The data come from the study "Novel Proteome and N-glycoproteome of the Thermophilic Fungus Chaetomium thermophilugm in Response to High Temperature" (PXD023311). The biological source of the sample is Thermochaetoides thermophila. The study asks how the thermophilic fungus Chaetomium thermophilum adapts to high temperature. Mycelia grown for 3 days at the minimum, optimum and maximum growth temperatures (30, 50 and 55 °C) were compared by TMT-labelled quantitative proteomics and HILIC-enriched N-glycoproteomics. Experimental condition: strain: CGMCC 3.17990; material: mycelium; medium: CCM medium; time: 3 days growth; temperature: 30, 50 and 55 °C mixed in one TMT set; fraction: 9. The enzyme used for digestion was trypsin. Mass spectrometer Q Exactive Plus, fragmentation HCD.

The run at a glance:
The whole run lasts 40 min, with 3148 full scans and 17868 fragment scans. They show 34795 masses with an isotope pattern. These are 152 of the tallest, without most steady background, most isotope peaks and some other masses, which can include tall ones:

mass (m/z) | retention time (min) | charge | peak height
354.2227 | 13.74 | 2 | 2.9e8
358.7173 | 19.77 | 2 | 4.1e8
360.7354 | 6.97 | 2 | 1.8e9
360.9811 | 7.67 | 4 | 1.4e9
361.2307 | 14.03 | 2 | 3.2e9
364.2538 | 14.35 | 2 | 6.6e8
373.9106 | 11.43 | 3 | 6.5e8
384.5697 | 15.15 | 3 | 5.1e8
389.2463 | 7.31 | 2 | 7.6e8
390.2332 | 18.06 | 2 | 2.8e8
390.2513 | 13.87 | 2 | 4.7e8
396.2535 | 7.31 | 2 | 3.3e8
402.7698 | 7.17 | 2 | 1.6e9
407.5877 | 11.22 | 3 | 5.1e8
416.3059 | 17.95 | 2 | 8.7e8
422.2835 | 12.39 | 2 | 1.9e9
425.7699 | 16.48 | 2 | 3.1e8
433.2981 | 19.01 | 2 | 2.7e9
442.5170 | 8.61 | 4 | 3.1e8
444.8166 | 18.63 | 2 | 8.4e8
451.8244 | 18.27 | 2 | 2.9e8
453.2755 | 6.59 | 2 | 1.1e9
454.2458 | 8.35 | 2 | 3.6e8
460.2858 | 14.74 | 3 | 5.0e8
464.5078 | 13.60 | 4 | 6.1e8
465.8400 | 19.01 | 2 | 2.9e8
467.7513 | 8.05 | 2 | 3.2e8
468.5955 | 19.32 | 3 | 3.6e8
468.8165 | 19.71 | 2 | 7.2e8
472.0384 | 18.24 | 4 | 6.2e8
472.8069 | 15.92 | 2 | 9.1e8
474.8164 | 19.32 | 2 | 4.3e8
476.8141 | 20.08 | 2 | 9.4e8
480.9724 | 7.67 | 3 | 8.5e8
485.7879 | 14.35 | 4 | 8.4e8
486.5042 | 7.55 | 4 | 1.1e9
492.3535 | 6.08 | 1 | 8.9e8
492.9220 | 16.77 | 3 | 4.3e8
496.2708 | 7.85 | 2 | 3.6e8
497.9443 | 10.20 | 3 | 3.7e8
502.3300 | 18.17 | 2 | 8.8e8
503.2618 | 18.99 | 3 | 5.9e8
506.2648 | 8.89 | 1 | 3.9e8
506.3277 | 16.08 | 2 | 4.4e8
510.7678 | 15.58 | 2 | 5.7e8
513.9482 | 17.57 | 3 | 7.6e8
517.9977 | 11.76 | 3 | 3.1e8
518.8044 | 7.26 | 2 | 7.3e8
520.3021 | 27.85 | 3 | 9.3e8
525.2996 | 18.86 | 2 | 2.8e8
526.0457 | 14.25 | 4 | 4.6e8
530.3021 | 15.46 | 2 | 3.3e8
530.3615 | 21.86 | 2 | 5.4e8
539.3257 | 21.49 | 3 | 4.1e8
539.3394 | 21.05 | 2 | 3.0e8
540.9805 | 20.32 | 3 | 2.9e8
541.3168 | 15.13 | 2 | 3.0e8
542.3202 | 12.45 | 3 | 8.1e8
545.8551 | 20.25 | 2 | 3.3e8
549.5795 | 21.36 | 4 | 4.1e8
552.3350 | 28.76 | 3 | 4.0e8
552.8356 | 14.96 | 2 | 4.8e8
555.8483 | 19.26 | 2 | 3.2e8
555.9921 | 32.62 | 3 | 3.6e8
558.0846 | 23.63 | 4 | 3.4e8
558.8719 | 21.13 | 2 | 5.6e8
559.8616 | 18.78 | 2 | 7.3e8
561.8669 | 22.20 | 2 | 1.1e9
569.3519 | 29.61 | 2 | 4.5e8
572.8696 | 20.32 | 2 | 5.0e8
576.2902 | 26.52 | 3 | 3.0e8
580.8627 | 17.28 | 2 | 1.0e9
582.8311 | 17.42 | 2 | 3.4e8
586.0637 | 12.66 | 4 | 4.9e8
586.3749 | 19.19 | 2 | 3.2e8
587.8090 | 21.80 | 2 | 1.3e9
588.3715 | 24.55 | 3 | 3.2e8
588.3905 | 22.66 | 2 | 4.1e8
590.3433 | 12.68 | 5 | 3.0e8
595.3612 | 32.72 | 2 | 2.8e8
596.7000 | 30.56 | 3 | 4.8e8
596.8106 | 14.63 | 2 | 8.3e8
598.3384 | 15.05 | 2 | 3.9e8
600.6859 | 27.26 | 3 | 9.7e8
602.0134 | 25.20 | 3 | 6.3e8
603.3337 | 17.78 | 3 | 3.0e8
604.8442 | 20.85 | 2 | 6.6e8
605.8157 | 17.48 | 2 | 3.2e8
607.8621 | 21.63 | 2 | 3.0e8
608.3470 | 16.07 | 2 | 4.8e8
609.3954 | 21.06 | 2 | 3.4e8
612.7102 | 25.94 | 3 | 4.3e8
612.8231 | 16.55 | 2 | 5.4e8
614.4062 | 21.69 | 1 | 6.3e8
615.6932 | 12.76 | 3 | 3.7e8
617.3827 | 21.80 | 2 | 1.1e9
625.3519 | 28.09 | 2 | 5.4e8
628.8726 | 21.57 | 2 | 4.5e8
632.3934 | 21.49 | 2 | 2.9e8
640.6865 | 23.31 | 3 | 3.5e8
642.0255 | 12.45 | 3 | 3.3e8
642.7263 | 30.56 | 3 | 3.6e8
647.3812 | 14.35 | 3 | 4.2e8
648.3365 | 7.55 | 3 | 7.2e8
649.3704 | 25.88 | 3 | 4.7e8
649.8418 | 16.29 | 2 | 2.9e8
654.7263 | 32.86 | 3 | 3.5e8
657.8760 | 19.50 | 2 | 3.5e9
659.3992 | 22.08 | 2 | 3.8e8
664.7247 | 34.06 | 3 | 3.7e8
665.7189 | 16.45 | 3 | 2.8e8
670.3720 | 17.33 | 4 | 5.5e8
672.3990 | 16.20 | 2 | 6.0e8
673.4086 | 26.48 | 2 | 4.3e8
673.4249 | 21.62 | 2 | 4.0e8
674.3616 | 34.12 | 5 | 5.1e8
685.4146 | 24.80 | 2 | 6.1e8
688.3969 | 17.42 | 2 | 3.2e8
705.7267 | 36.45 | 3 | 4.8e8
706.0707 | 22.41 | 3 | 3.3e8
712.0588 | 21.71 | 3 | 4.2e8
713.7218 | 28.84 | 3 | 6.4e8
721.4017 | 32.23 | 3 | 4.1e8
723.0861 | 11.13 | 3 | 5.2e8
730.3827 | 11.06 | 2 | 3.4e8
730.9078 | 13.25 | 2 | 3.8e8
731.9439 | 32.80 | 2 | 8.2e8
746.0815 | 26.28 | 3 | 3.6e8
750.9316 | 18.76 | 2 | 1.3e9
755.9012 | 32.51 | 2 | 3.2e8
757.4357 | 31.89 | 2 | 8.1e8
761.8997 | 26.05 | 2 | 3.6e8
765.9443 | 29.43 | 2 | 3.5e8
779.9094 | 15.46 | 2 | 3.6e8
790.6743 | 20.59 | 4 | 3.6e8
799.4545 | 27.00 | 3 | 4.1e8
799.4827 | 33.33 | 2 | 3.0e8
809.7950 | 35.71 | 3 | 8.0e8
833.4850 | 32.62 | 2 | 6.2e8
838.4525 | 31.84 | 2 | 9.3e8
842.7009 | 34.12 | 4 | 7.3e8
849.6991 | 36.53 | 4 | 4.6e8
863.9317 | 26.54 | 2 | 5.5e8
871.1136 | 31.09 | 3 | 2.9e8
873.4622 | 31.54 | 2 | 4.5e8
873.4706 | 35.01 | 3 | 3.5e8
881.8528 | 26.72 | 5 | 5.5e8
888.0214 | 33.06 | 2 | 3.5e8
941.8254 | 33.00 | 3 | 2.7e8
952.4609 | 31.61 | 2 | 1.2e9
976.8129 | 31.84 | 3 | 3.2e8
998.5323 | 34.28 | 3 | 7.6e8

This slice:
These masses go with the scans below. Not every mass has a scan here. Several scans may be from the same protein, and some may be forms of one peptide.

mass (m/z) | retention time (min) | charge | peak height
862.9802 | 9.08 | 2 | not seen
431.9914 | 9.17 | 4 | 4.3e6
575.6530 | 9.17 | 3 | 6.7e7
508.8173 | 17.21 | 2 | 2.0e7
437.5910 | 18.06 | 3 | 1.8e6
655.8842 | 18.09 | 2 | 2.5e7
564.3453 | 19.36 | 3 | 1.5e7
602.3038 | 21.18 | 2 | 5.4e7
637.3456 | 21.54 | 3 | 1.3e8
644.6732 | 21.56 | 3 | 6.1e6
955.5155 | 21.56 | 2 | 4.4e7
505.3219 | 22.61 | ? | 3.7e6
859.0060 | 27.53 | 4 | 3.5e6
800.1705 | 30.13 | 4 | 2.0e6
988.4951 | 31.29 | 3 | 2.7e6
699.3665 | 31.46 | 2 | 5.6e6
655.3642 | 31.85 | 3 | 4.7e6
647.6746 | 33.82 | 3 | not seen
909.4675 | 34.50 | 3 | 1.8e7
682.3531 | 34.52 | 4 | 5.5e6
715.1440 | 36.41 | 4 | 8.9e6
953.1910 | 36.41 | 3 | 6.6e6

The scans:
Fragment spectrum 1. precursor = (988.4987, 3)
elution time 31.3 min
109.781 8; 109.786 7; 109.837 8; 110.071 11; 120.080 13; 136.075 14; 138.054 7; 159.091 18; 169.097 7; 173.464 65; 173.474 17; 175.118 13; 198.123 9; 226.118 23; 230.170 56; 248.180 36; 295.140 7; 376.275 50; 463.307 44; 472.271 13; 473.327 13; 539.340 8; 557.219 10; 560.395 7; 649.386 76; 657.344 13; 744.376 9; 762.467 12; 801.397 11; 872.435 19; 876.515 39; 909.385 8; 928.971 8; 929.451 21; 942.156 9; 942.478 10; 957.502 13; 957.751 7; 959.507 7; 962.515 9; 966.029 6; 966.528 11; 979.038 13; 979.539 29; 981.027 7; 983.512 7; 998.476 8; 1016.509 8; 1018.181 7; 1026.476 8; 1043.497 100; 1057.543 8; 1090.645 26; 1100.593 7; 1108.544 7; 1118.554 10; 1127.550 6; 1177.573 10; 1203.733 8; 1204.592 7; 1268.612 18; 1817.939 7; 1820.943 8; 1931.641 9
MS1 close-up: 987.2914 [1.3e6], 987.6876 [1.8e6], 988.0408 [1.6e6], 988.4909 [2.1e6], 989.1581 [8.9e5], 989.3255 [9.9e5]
Possible sequences:
* (+229.16)-YYTSGAGNPQSEDC(+57.02)LTLNIWSK(+229.16) at M+1, 0.90
Peak labels:
376.28: y1
463.31: y2
649.39: y3
762.47: y4
876.52: y5
1090.65: y7
1203.73: y8
657.34: b3
744.38: b4
801.40: b5
872.44: b6
929.45: b7
1043.50: b8
1268.61: b10
1026.48: b8-NH3
198.12: int PQ-CO
226.12: int PQ
557.22: int PQSED
136.08: imm. Y
159.09: imm. W
230.17: cleaved tag

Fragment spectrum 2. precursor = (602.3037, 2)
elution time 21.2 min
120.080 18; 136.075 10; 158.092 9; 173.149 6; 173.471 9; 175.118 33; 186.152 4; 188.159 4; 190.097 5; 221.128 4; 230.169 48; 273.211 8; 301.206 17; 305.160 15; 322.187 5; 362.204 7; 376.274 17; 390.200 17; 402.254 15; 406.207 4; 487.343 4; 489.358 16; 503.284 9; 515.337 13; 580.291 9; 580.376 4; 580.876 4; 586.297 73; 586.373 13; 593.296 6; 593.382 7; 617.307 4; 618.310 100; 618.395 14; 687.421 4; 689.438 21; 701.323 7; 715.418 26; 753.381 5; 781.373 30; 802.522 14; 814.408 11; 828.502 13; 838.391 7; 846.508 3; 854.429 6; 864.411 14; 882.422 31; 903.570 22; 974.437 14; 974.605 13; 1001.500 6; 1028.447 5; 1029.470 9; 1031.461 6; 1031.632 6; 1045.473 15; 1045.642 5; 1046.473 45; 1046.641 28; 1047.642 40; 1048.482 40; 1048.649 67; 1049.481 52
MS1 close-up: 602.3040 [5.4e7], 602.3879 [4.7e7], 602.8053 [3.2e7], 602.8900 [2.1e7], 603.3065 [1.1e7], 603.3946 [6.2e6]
Possible sequences:
* (+229.16)-C(+57.02)LDYTFR, 0.99
Peak labels:
175.12: y1
322.19: y2
586.30: y4
701.32: y5
814.41: y6
390.20: b1
503.28: b2
618.31: b3
781.37: b4
882.42: b5
158.09: y1-NH3
305.16: y2-NH3
406.21: y3-NH3
864.41: b5-H2O
362.20: a1
753.38: a4
854.43: a5
593.30: p-H2O(2+)
120.08: imm. F
136.08: imm. Y
230.17: cleaved tag
Likely also present: (+229.16)-ATLAELK(+229.16), charge 2, m/z 602.39; its peaks: y1 376.27, b2 402.25, y2 489.36, b3 515.34, b4 586.37, y4 689.44, b5 715.42, y5 802.52, b6 828.50, y6 903.57

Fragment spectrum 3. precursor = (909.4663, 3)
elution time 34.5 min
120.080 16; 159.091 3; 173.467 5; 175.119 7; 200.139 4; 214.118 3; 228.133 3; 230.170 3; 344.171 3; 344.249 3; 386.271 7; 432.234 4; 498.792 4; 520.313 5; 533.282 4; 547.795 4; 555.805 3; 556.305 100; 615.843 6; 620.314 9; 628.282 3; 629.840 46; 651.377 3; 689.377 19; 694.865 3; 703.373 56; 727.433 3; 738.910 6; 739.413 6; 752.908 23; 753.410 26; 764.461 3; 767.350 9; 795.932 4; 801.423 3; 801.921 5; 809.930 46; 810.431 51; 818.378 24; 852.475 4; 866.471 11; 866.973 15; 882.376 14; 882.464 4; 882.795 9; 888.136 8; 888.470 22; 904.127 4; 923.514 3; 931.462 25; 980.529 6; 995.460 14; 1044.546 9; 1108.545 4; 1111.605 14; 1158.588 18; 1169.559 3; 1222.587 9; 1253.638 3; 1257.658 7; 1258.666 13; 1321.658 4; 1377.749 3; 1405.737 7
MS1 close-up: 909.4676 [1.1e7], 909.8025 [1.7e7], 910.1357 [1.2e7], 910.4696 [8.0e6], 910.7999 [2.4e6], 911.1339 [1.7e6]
Possible sequences:
* (+229.16)-RPGQLTNDFFVNLLDM(+15.99)STAWR, 0.99
Peak labels:
175.12: y1
432.23: y3
533.28: y4
620.31: y5
767.35: y6
882.38: y7
995.46: y8
1108.55: y9
1222.59: y10
1321.66: y11
386.27: b1
498.79: b7(2+)
1111.61: b8
556.31: b8(2+)
1258.67: b9
629.84: b9(2+)
1405.74: b10
703.37: b10(2+)
752.91: b11(2+)
809.93: b12(2+)
866.47: b13(2+)
980.53: b15(2+)
344.17: y2-NH3
818.38: y7-CH4SO
931.46: y8-CH4SO
1044.55: y9-CH4SO
1158.59: y10-CH4SO
1257.66: y11-CH4SO
651.38: b4-NH3
764.46: b5-NH3
547.80: b8-NH3(2+)
694.87: b10-NH3(2+)
801.42: b12-NH3(2+)
1377.75: a10
888.14: p-CH4SO(3+)
200.14: int NL-CO
214.12: int VN
228.13: int NL
120.08: imm. F
159.09: imm. W
230.17: cleaved tag
753.41: b11(2+) isotope
801.92: b12-NH3(2+) isotope
810.43: b12(2+) isotope
866.97: b13(2+) isotope
888.47: p-CH4SO(3+) isotope

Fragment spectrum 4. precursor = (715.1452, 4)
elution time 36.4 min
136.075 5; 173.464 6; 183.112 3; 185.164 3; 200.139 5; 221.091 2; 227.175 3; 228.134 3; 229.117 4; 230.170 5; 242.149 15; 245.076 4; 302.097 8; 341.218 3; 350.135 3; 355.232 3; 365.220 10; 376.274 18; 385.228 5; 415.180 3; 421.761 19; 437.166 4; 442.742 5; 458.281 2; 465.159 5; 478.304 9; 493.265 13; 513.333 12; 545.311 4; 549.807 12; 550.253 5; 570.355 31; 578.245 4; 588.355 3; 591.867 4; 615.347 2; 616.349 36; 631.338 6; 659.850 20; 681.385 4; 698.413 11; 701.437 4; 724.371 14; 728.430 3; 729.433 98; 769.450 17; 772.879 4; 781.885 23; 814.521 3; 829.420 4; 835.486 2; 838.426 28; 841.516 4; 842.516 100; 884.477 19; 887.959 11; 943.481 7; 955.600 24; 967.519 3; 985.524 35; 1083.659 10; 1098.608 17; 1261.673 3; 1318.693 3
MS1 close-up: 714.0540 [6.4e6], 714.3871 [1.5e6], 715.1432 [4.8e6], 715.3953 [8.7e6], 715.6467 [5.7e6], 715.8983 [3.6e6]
Possible sequences:
* (+229.16)-DISALLLQVLDEGYLTDAQGHK(+229.16), 0.99
Peak labels:
376.27: y1
513.33: y2
570.36: y3
698.41: y4
769.45: y5
385.23: y5(2+)
884.48: y6
442.74: y6(2+)
985.52: y7
493.27: y7(2+)
1098.61: y8
549.81: y8(2+)
1261.67: y9
631.34: y9(2+)
1318.69: y10
659.85: y10(2+)
724.37: y11(2+)
781.89: y12(2+)
838.43: y13(2+)
887.96: y14(2+)
458.28: b2
545.31: b3
616.35: b4
729.43: b5
842.52: b6
955.60: b7
1083.66: b8
681.39: y4-NH3
967.52: y7-H2O
772.88: y12-H2O(2+)
829.42: y13-H2O(2+)
943.48: y15-NH3(2+)
588.36: a4
701.44: a5
814.52: a6
200.14: int QV-CO
221.09: int GY
227.18: int LL
228.13: int QV
229.12: int LD
242.15: int LQ
245.08: int DE
302.10: int DEG
341.22: int LQV
350.14: int EGY
355.23: int LLQ
415.18: int LDEG
465.16: int DEGY
136.08: imm. Y
230.17: cleaved tag

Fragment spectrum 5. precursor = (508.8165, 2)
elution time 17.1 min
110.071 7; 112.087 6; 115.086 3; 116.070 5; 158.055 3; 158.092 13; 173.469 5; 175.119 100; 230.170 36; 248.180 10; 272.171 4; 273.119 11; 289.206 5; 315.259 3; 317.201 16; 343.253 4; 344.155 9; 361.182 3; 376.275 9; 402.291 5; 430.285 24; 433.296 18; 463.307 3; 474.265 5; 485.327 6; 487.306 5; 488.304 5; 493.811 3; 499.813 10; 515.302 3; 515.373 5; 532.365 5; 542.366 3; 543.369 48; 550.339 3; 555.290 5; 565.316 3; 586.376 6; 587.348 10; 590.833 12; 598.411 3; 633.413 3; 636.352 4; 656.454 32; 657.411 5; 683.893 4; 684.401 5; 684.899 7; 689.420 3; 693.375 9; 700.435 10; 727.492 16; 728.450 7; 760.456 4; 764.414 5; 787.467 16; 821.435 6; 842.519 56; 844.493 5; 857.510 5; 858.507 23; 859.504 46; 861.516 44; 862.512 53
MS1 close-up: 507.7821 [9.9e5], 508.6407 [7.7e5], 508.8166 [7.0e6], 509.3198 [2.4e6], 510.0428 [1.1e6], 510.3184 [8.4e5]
Possible sequences:
* (+229.16)-SIIIADR, 0.99
Peak labels:
175.12: y1
361.18: y3
474.27: y4
587.35: y5
700.44: y6
317.20: b1
430.29: b2
543.37: b3
656.45: b4
727.49: b5
842.52: b6
158.09: y1-NH3
273.12: y2-NH3
344.16: y3-NH3
289.21: a1
402.29: a2
515.37: a3
499.81: p-H2O(2+)
112.09: imm. R-NH3
230.17: cleaved tag

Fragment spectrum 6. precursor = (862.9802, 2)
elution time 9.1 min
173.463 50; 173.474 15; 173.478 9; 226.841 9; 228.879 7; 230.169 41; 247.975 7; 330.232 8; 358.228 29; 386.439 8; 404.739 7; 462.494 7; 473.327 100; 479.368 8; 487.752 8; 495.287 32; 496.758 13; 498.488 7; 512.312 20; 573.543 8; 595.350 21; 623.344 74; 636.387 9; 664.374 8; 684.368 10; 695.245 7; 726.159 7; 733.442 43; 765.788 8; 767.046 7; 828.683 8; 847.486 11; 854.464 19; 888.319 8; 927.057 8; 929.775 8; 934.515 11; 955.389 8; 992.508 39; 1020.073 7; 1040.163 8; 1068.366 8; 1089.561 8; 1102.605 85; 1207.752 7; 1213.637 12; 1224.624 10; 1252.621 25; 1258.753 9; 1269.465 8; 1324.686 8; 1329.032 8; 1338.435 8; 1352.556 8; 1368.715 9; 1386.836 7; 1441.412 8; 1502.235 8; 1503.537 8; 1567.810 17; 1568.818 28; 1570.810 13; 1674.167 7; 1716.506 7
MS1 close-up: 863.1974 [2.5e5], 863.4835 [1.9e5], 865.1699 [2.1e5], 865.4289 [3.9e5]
Possible sequences:
* (+229.16)-QHQPASNPYPK(+229.16), 0.99
Peak labels:
473.33: y2
636.39: y3
733.44: y4
847.49: y5
934.52: y6
1102.61: y8
684.37: y10(2+)
358.23: b1
495.29: b2
623.34: b3
992.51: b7
496.76: b7(2+)
1089.56: b8
1252.62: b9
1213.64: y9-NH3
487.75: b7-H2O(2+)
330.23: a1
595.35: a3
1224.62: a9
854.46: p-NH3(2+)
230.17: cleaved tag

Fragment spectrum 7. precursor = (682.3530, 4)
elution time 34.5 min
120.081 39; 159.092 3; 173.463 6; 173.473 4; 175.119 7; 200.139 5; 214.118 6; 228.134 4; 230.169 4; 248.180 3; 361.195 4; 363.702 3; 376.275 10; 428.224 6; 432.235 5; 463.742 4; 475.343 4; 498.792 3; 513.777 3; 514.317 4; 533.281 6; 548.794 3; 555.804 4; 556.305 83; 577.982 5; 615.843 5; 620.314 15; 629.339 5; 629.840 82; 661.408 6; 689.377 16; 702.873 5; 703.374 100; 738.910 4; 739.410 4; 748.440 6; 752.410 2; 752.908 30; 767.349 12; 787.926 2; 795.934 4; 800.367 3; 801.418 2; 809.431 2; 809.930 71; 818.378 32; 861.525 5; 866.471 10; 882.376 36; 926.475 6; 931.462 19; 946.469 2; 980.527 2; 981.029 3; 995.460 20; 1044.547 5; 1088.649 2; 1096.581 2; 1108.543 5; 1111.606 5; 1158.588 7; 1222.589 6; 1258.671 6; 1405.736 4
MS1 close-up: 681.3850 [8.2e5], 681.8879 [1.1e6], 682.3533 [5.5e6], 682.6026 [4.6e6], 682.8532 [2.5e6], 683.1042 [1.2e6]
The same neutral mass as scan 3, at another charge and at about the same time. Recurring here: scan 3's y3, y4, y5, y6, y7, y8, y9 and y10.
Possible sequences:
* (+229.16)-RPGQLTNDFFVNLLDM(+15.99)STAWR, 0.99
Peak labels:
175.12: y1
361.20: y2
432.24: y3
533.28: y4
620.31: y5
767.35: y6
882.38: y7
995.46: y8
1108.54: y9
1222.59: y10
498.79: b7(2+)
1111.61: b8
556.31: b8(2+)
1258.67: b9
629.84: b9(2+)
1405.74: b10
703.37: b10(2+)
752.91: b11(2+)
809.93: b12(2+)
866.47: b13(2+)
980.53: b15(2+)
818.38: y7-CH4SO
931.46: y8-CH4SO
1044.55: y9-CH4SO
1158.59: y10-CH4SO
801.42: b12-NH3(2+)
200.14: int NL-CO
214.12: int VN
228.13: int NL
120.08: imm. F
159.09: imm. W
230.17: cleaved tag
981.03: b15(2+) isotope

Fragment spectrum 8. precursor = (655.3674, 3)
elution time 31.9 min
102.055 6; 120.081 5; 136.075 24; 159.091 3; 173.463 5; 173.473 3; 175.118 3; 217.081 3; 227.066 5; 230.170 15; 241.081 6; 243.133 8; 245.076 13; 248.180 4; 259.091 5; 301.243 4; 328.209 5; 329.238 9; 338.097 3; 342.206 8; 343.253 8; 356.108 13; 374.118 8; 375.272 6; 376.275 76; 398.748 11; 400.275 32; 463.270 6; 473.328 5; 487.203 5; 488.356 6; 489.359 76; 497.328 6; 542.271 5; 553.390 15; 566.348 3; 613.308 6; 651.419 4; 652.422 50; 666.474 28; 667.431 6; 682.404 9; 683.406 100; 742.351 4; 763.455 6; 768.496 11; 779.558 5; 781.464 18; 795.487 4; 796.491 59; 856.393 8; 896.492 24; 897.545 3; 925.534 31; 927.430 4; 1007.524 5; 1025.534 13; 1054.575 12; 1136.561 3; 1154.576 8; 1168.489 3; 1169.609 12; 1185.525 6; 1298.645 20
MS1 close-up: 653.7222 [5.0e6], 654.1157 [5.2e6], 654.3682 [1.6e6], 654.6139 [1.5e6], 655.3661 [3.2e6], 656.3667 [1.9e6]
Possible sequences:
* (+229.16)-LPILIGSNANEAGFYR, 0.90
Peak labels:
175.12: y1
542.27: y4
613.31: y5
742.35: y6
856.39: y7
927.43: y8
1185.53: y11
343.25: b1
553.39: b3
666.47: b4
779.56: b5
102.06: imm. E
120.08: imm. F
136.08: imm. Y
230.17: cleaved tag

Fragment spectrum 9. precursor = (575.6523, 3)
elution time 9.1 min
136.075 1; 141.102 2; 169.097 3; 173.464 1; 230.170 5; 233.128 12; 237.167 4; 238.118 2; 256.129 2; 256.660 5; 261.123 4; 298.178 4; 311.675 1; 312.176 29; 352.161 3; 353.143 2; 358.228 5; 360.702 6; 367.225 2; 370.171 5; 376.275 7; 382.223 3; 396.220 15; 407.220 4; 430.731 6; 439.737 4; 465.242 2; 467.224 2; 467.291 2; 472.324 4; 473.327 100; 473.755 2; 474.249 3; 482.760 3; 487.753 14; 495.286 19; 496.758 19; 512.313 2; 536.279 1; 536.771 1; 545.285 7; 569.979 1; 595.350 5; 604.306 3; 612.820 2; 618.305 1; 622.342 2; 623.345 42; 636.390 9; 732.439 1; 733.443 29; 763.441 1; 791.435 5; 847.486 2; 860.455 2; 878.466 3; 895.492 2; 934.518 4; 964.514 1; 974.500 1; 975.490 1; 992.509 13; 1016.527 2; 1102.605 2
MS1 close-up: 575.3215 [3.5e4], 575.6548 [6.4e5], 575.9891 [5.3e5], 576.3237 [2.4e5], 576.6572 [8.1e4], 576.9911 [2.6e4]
The same neutral mass as scan 6, at another charge and at about the same time. The peaks in common include scan 6's b7, b7(2+), y2, y3, y4, y5, y6 and y8.
Possible sequences:
* (+229.16)-QHQPASNPYPK(+229.16), 0.99
Peak labels:
376.28: y1
473.33: y2
237.17: y2(2+)
636.39: y3
733.44: y4
367.23: y4(2+)
847.49: y5
934.52: y6
1102.61: y8
358.23: b1
495.29: b2
623.35: b3
312.18: b3(2+)
360.70: b4(2+)
791.44: b5
396.22: b5(2+)
878.47: b6
439.74: b6(2+)
992.51: b7
496.76: b7(2+)
545.29: b8(2+)
860.46: b6-H2O
430.73: b6-H2O(2+)
974.50: b7-H2O
975.49: b7-NH3
487.75: b7-H2O(2+)
536.28: b8-H2O(2+)
536.77: b8-NH3(2+)
618.31: b9-NH3(2+)
467.29: a2
595.35: a3
763.44: a5
964.51: a7
569.98: p-NH3(3+)
141.10: int PA-CO
169.10: int PA
233.13: int PY-CO
238.12: int PAS-H2O
256.13: int PAS
261.12: int PY
370.17: int PASN
467.22: int PASNP
136.08: imm. Y
230.17: cleaved tag

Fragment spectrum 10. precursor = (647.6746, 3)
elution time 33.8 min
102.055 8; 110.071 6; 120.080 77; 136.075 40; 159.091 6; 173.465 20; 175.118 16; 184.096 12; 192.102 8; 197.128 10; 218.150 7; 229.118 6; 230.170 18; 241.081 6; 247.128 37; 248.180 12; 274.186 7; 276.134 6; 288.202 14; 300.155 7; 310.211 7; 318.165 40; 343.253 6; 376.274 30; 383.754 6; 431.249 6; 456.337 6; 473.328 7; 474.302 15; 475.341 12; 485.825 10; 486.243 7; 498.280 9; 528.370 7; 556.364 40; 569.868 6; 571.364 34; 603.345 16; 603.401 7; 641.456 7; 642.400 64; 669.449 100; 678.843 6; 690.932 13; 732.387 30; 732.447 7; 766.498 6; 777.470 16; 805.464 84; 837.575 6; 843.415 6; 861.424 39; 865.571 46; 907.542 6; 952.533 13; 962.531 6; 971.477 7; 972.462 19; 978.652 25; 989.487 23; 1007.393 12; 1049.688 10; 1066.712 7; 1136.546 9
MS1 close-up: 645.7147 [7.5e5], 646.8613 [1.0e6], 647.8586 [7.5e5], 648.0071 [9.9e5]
Possible sequences:
* (+229.16)-LLDAYFQEEESLVR, 0.99
Peak labels:
175.12: y1
274.19: y2
474.30: y4
603.35: y5
732.39: y6
861.42: y7
989.49: y8
1136.55: y9
343.25: b1
456.34: b2
571.36: b3
642.40: b4
805.46: b5
952.53: b6
843.42: y7-H2O
971.48: y8-H2O
972.46: y8-NH3
486.24: y8-H2O(2+)
777.47: a5
229.12: int LD
276.13: int FQ
300.16: int LDA
102.06: imm. E
120.08: imm. F
136.08: imm. Y
230.17: cleaved tag

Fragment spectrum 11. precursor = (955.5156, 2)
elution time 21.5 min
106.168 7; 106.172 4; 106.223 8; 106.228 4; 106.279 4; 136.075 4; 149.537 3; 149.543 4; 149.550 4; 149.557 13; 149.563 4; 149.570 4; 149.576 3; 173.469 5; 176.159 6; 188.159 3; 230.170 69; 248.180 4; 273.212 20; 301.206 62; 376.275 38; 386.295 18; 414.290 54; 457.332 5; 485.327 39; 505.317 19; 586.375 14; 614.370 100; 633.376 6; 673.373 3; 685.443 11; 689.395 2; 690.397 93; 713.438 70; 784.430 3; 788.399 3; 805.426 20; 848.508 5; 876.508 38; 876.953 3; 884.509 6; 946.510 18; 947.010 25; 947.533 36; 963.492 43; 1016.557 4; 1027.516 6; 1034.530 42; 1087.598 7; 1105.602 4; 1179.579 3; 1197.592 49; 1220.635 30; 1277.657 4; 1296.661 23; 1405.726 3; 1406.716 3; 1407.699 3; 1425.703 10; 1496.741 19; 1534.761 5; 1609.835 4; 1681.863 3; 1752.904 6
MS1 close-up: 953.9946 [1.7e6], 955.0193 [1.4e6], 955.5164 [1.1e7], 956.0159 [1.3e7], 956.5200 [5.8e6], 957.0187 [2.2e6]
Possible sequences:
* (+229.16)-AIAEVYASADGQEK(+229.16), 0.99
Peak labels:
376.28: y1
505.32: y2
633.38: y3
690.40: y4
805.43: y5
963.49: y7
1034.53: y8
1197.59: y9
1296.66: y10
1425.70: y11
1496.74: y12
1609.84: y13
301.21: b1
414.29: b2
485.33: b3
614.37: b4
713.44: b5
876.51: b6
947.53: b7
1105.60: b9
1220.64: b10
1277.66: b11
1405.73: b12
1534.76: b13
673.37: y4-NH3
788.40: y5-NH3
1179.58: y9-H2O
1407.70: y11-H2O
1016.56: b8-H2O
1087.60: b9-H2O
273.21: a1
386.30: a2
457.33: a3
586.38: a4
685.44: a5
848.51: a6
946.51: p-H2O(2+)
947.01: p-NH3(2+)
136.08: imm. Y
230.17: cleaved tag

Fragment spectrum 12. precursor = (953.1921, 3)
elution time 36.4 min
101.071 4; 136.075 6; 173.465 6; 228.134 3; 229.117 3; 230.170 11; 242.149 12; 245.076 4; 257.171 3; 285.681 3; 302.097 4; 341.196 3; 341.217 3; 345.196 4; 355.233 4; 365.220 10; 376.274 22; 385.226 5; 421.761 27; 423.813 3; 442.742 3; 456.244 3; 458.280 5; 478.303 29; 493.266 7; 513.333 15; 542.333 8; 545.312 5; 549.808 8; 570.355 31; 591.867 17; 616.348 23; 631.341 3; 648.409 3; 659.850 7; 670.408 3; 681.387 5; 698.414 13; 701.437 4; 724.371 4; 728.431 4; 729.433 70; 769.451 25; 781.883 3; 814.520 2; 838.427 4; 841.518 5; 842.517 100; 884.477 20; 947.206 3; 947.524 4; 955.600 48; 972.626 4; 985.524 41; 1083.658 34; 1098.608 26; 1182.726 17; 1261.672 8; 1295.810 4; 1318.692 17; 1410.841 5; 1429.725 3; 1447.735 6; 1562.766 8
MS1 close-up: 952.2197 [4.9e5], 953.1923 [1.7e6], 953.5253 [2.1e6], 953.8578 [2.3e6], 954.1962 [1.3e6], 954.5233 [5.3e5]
Same neutral mass as scan 4, at another charge and at about the same time. The peaks in common include scan 4's y8(2+), y9, y9(2+), y10, y10(2+), y11(2+), y12(2+) and y13(2+).
Possible sequences:
* (+229.16)-DISALLLQVLDEGYLTDAQGHK(+229.16), 0.99
Peak labels:
376.27: y1
513.33: y2
257.17: y2(2+)
570.36: y3
285.68: y3(2+)
698.41: y4
769.45: y5
385.23: y5(2+)
884.48: y6
442.74: y6(2+)
985.52: y7
493.27: y7(2+)
1098.61: y8
549.81: y8(2+)
1261.67: y9
631.34: y9(2+)
1318.69: y10
659.85: y10(2+)
1447.74: y11
724.37: y11(2+)
1562.77: y12
781.88: y12(2+)
838.43: y13(2+)
345.20: b1
458.28: b2
545.31: b3
616.35: b4
729.43: b5
842.52: b6
955.60: b7
1083.66: b8
1182.73: b9
1295.81: b10
1410.84: b11
681.39: y4-NH3
341.20: y4-NH3(2+)
1429.73: y11-H2O
701.44: a5
814.52: a6
947.52: p-NH3(3+)
228.13: int QV
229.12: int LD
242.15: int LQ
245.08: int DE
302.10: int DEG
341.22: int LQV
355.23: int LLQ
456.24: int QVLD
101.07: imm. Q
136.08: imm. Y
230.17: cleaved tag

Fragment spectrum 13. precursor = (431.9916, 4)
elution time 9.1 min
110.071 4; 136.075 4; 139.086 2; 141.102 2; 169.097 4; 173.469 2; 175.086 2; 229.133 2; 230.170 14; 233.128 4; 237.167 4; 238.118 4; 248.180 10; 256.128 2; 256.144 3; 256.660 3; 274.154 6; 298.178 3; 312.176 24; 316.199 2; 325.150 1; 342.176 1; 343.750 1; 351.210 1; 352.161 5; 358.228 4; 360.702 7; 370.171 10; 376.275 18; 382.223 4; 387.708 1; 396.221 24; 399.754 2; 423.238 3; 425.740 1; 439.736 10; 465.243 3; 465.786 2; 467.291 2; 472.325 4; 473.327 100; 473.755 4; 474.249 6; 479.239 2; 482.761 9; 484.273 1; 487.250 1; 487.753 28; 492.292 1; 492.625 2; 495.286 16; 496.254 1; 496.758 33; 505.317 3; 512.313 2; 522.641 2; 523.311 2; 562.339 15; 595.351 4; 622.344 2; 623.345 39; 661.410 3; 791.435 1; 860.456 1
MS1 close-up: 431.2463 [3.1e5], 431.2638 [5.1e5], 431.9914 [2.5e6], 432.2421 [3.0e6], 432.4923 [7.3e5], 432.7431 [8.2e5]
The same neutral mass as scan 9, in a different charge state and at about the same time. Recurring here: scan 9's b4(2+), b5, b5(2+), b6(2+), b7(2+), y1, y2 and y2(2+).
Possible sequences:
* (+229.16)-QHQPASNPYPK(+229.16), 0.99
Peak labels:
376.28: y1
473.33: y2
237.17: y2(2+)
358.23: b1
495.29: b2
623.35: b3
312.18: b3(2+)
360.70: b4(2+)
791.44: b5
396.22: b5(2+)
439.74: b6(2+)
496.76: b7(2+)
387.71: b5-NH3(2+)
860.46: b6-H2O
487.75: b7-H2O(2+)
467.29: a2
595.35: a3
141.10: int PA-CO
169.10: int PA
238.12: int PAS-H2O
256.13: int PAS
370.17: int PASN
110.07: imm. H
136.08: imm. Y
230.17: cleaved tag

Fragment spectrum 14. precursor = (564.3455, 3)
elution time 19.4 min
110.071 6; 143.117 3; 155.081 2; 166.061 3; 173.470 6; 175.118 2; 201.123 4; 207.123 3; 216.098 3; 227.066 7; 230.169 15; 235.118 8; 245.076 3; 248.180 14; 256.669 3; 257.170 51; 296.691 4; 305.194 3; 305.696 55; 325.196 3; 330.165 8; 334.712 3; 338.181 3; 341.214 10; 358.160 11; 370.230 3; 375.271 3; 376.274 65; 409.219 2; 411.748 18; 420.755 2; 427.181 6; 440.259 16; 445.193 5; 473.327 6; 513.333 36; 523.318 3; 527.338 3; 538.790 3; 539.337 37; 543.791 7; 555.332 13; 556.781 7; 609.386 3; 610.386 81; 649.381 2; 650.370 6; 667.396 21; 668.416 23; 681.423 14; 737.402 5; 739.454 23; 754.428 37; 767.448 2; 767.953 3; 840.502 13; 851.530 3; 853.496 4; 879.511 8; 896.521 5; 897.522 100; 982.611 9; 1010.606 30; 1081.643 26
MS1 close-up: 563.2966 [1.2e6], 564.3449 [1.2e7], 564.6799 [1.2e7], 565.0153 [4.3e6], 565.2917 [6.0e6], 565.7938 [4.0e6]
Possible sequences:
* (+229.16)-Q(-17.03)TILATGIAPHK(+229.16), 0.70
Peak labels:
376.27: y1
513.33: y2
257.17: y2(2+)
610.39: y3
305.70: y3(2+)
681.42: y4
341.21: y4(2+)
851.53: y6
555.33: b3
668.42: b4
739.45: b5
840.50: b6
897.52: b7
1010.61: b8
1081.64: b9
879.51: b7-H2O
649.38: b11-H2O(2+)
527.34: a3
982.61: a8
207.12: int PH-CO
235.12: int PH
110.07: imm. H
230.17: cleaved tag

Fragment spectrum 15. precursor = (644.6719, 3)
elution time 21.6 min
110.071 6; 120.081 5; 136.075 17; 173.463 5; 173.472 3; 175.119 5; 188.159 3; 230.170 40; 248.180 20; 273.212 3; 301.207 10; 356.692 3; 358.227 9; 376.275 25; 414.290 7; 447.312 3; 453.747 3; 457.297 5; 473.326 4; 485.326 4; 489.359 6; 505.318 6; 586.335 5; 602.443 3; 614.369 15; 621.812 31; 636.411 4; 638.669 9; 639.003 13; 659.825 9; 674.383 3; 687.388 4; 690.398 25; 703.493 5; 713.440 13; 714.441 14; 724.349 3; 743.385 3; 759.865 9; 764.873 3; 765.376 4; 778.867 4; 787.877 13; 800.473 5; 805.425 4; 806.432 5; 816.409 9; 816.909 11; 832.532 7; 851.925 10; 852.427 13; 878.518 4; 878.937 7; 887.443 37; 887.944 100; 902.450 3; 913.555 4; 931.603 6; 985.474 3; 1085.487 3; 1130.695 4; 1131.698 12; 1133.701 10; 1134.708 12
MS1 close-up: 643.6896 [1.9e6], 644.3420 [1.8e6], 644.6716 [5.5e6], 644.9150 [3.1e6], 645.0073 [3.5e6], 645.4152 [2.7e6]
Relative to scan 11, the neutral mass is about 21.98 Da heavier. Recurring here: scan 11's b1, b2, b3, b4, b5, y1, y2 and y4. Moved by the same mass: that scan's y7 to 985.47.
Possible sequences:
* (+229.16)-AIAEVYASADGQEK(+229.16) + a sodium ion in place of a proton (+21.982 Da) (site open), 0.90
Peak labels:
376.28: y1
505.32: y2
690.40: y4
985.47: y7
659.83: y10(2+)
724.35: y11(2+)
759.87: y12(2+)
816.41: y13(2+)
301.21: b1
414.29: b2
485.33: b3
614.37: b4
713.44: b5
273.21: a1
638.67: p-H2O(3+)
639.00: p-NH3(3+)
136.08: imm. Y
230.17: cleaved tag
816.91: y13(2+) isotope

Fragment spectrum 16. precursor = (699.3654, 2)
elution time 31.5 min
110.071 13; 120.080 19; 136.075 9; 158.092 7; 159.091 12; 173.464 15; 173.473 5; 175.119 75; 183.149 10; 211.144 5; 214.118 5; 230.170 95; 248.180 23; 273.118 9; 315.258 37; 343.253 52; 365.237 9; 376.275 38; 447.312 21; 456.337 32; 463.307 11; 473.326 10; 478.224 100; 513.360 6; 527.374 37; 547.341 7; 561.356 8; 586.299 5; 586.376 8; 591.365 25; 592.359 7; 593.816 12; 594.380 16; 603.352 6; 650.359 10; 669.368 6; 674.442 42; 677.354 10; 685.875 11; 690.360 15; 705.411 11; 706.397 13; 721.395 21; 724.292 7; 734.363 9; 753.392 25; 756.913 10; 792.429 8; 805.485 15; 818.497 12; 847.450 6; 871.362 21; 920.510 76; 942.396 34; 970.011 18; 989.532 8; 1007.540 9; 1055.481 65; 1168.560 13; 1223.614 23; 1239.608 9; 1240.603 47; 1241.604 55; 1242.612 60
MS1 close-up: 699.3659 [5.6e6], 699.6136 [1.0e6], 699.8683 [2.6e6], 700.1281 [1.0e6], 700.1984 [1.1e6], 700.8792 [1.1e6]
Possible sequences:
* (+229.16)-ILAFMDSTDR, 0.99
Peak labels:
175.12: y1
478.22: y4
724.29: y6
871.36: y7
942.40: y8
1055.48: y9
343.25: b1
456.34: b2
527.37: b3
674.44: b4
805.49: b5
920.51: b6
1007.54: b7
1223.61: b9
158.09: y1-NH3
273.12: y2-NH3
989.53: b7-H2O
315.26: a1
690.36: p-H2O(2+)
120.08: imm. F
230.17: cleaved tag

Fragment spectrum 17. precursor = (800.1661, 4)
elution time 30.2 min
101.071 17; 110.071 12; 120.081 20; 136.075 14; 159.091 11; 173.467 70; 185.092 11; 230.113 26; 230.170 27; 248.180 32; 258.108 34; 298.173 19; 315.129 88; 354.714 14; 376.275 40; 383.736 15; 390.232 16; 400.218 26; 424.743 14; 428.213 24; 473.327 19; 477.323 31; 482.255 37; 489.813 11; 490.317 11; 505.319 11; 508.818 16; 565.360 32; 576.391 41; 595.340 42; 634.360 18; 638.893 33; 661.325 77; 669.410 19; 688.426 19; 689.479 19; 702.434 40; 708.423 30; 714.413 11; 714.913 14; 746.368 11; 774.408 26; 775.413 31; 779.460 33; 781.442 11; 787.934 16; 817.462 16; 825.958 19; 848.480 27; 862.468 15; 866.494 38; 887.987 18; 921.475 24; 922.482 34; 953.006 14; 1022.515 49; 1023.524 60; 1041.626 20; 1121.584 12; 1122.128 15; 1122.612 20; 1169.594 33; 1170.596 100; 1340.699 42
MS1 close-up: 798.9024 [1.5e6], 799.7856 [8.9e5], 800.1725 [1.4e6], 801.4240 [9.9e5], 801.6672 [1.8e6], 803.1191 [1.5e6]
Possible sequences:
* (+229.16)-DHILASPSDQ(+0.98)ESLM(+15.99)SWINTHLVTK(+229.16), 0.65
* (+229.16)-DHILASPSDQESLM(+15.99)SWINTHLVTK(+229.16) at M+1, 0.20
Deamidation and a 13C precursor both add about 1 Da.
Peak labels for the first candidate:
376.28: y1
477.32: y2
576.39: y3
689.48: y4
1041.63: y7
714.41: y10(2+)
787.93: y11(2+)
887.99: y13(2+)
482.26: b2
595.34: b3
298.17: b3(2+)
708.42: b4
354.71: b4(2+)
779.46: b5
390.23: b5(2+)
866.49: b6
848.48: b6-H2O
424.74: b6-H2O(2+)
110.07: imm. H
159.09: imm. W
230.17: cleaved tag
714.91: y10(2+) isotope

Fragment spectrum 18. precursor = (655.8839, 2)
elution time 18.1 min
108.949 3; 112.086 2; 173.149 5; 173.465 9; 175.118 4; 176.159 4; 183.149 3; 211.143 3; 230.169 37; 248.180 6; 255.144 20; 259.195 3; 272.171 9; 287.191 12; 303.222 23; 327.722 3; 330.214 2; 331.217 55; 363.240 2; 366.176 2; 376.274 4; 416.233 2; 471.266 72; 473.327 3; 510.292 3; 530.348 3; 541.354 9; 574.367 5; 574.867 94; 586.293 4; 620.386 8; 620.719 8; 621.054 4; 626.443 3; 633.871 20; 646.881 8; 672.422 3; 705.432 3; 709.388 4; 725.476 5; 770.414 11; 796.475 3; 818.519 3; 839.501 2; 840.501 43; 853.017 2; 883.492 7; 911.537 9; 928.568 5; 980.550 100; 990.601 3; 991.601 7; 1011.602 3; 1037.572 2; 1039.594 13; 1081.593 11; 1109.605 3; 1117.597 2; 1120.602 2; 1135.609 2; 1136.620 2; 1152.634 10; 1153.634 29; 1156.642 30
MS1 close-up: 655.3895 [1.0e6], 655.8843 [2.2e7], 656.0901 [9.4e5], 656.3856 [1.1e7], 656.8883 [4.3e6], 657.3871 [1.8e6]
Possible sequences:
* (+229.16)-TPLLADAQPR, 0.99
Peak labels:
175.12: y1
272.17: y2
471.27: y4
586.29: y5
770.41: y7
883.49: y8
980.55: y9
331.22: b1
541.35: b3
725.48: b5
840.50: b6
911.54: b7
1039.59: b8
255.14: y2-NH3
303.22: a1
1011.60: a8
646.88: p-H2O(2+)
183.15: int PL-CO
211.14: int PL
510.29: int PLLAD
112.09: imm. R-NH3
230.17: cleaved tag

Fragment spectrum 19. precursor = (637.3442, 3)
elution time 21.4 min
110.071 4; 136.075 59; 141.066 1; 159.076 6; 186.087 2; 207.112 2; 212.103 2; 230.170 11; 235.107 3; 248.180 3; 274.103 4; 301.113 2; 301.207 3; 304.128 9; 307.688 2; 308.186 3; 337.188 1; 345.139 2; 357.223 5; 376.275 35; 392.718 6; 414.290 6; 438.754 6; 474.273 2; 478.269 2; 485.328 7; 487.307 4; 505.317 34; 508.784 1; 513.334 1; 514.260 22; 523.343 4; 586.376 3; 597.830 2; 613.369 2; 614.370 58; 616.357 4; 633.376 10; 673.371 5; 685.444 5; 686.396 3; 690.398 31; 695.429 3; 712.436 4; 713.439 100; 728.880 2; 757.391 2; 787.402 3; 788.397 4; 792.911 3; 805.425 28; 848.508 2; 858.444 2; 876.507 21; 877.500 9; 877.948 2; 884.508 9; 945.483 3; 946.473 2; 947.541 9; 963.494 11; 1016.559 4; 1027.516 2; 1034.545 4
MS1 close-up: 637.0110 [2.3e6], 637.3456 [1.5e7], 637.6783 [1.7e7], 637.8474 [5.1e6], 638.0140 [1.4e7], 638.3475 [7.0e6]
The same neutral mass as scan 11, in a different charge state and at about the same time. The peaks in common include scan 11's b6, b7, y1, y2, y3, y4, y5 and y7.
Possible sequences:
* (+229.16)-AIAEVYASADGQEK(+229.16), 0.99
Peak labels:
376.28: y1
505.32: y2
633.38: y3
690.40: y4
805.43: y5
963.49: y7
301.21: b1
414.29: b2
485.33: b3
614.37: b4
713.44: b5
876.51: b6
947.54: b7
487.31: y2-H2O
308.19: y3-H2O(2+)
673.37: y4-NH3
337.19: y4-NH3(2+)
788.40: y5-NH3
858.44: y6-H2O
945.48: y7-H2O
946.47: y7-NH3
695.43: b5-H2O
1016.56: b8-H2O
586.38: a4
685.44: a5
848.51: a6
141.07: int AS-H2O
159.08: int AS
186.09: int GQ
207.11: int YA-CO
235.11: int YA
274.10: int SAD
301.11: int DGQ
345.14: int ASAD
136.08: imm. Y
230.17: cleaved tag

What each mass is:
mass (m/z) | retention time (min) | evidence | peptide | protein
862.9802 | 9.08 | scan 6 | (+229.16)-QHQPASNPYPK(+229.16) | katG
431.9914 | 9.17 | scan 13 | (+229.16)-QHQPASNPYPK(+229.16) | katG
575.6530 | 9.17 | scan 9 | (+229.16)-QHQPASNPYPK(+229.16) | katG
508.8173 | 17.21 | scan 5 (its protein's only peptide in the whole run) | (+229.16)-SIIIADR | Diphthine methyl ester synthase (G0S6Q9) (rests on one peptide)
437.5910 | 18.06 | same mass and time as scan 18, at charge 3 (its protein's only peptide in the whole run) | (+229.16)-TPLLADAQPR | Alkaline phosphatase (G0S6W0) (rests on one peptide)
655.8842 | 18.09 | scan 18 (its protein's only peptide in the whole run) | (+229.16)-TPLLADAQPR | Alkaline phosphatase (G0S6W0) (rests on one peptide)
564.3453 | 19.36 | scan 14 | (+229.16)-Q(-17.03)TILATGIAPHK(+229.16) (uncertain) | katG, if the peptide is right
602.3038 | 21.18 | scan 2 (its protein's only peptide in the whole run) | (+229.16)-C(+57.02)LDYTFR | Lipocalin-like domain-containing protein (G0SDY3) (rests on one peptide)
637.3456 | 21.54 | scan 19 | (+229.16)-AIAEVYASADGQEK(+229.16) | katG
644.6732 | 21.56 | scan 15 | (+229.16)-AIAEVYASADGQEK(+229.16), carrying a sodium ion in place of a proton (+21.982 Da) at an undetermined site | katG
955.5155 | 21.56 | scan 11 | (+229.16)-AIAEVYASADGQEK(+229.16) | katG
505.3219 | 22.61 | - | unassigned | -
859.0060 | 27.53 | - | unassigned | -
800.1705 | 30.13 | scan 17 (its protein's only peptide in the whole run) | (+229.16)-DHILASPSDQ(+0.98)ESLM(+15.99)SWINTHLVTK(+229.16) (uncertain) | Alkaline phosphatase (G0S6W0) (rests on one peptide)
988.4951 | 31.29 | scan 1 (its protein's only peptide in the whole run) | (+229.16)-YYTSGAGNPQSEDC(+57.02)LTLNIWSK(+229.16) at M+1 | Carboxylic ester hydrolase (G0S3Z0) (rests on one peptide)
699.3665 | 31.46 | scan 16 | (+229.16)-ILAFMDSTDR | Ubiquitin interaction domain-containing protein (G0S7T2)
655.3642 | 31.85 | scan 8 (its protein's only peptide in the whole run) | (+229.16)-LPILIGSNANEAGFYR | Carboxylic ester hydrolase (G0S3Z0) (rests on one peptide)
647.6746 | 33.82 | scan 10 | (+229.16)-LLDAYFQEEESLVR | Ubiquitin interaction domain-containing protein (G0S7T2)
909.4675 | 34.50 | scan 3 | (+229.16)-RPGQLTNDFFVNLLDM(+15.99)STAWR | katG
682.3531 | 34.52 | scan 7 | (+229.16)-RPGQLTNDFFVNLLDM(+15.99)STAWR | katG
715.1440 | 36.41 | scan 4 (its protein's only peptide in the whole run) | (+229.16)-DISALLLQVLDEGYLTDAQGHK(+229.16) | Putative heat shock protein (G0SCQ6) (rests on one peptide)
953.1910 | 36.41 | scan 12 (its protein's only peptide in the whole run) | (+229.16)-DISALLLQVLDEGYLTDAQGHK(+229.16) | Putative heat shock protein (G0SCQ6) (rests on one peptide)

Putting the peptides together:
- Scans 1 and 8: 2 peptides of Carboxylic ester hydrolase (CTHT_0021930, G0S3Z0, Chaetomium thermophilum). These scans cover residues 174-195 and 413-428 of its 590 residues.
- Scans 3, 6, 7, 9, 11, 13, 15 and 19: 3 peptides of Catalase-peroxidase (katG, G0SFS6, Chaetomium thermophilum). These scans cover residues 33-43, 631-651 and 687-700 of its 723 residues. Scan 14 may belong here too.
- Scans 10 and 16: 2 peptides of Ubiquitin interaction domain-containing protein (CTHT_0028720, G0S7T2, Chaetomium thermophilum). These scans cover residues 300-309 and 474-487 of its 959 residues.
- Scans 17 and 18: 2 peptides of Alkaline phosphatase (CTHT_0027060, G0S6W0, Chaetomium thermophilum). These scans cover residues 588-597 and 989-1012 of its 1143 residues.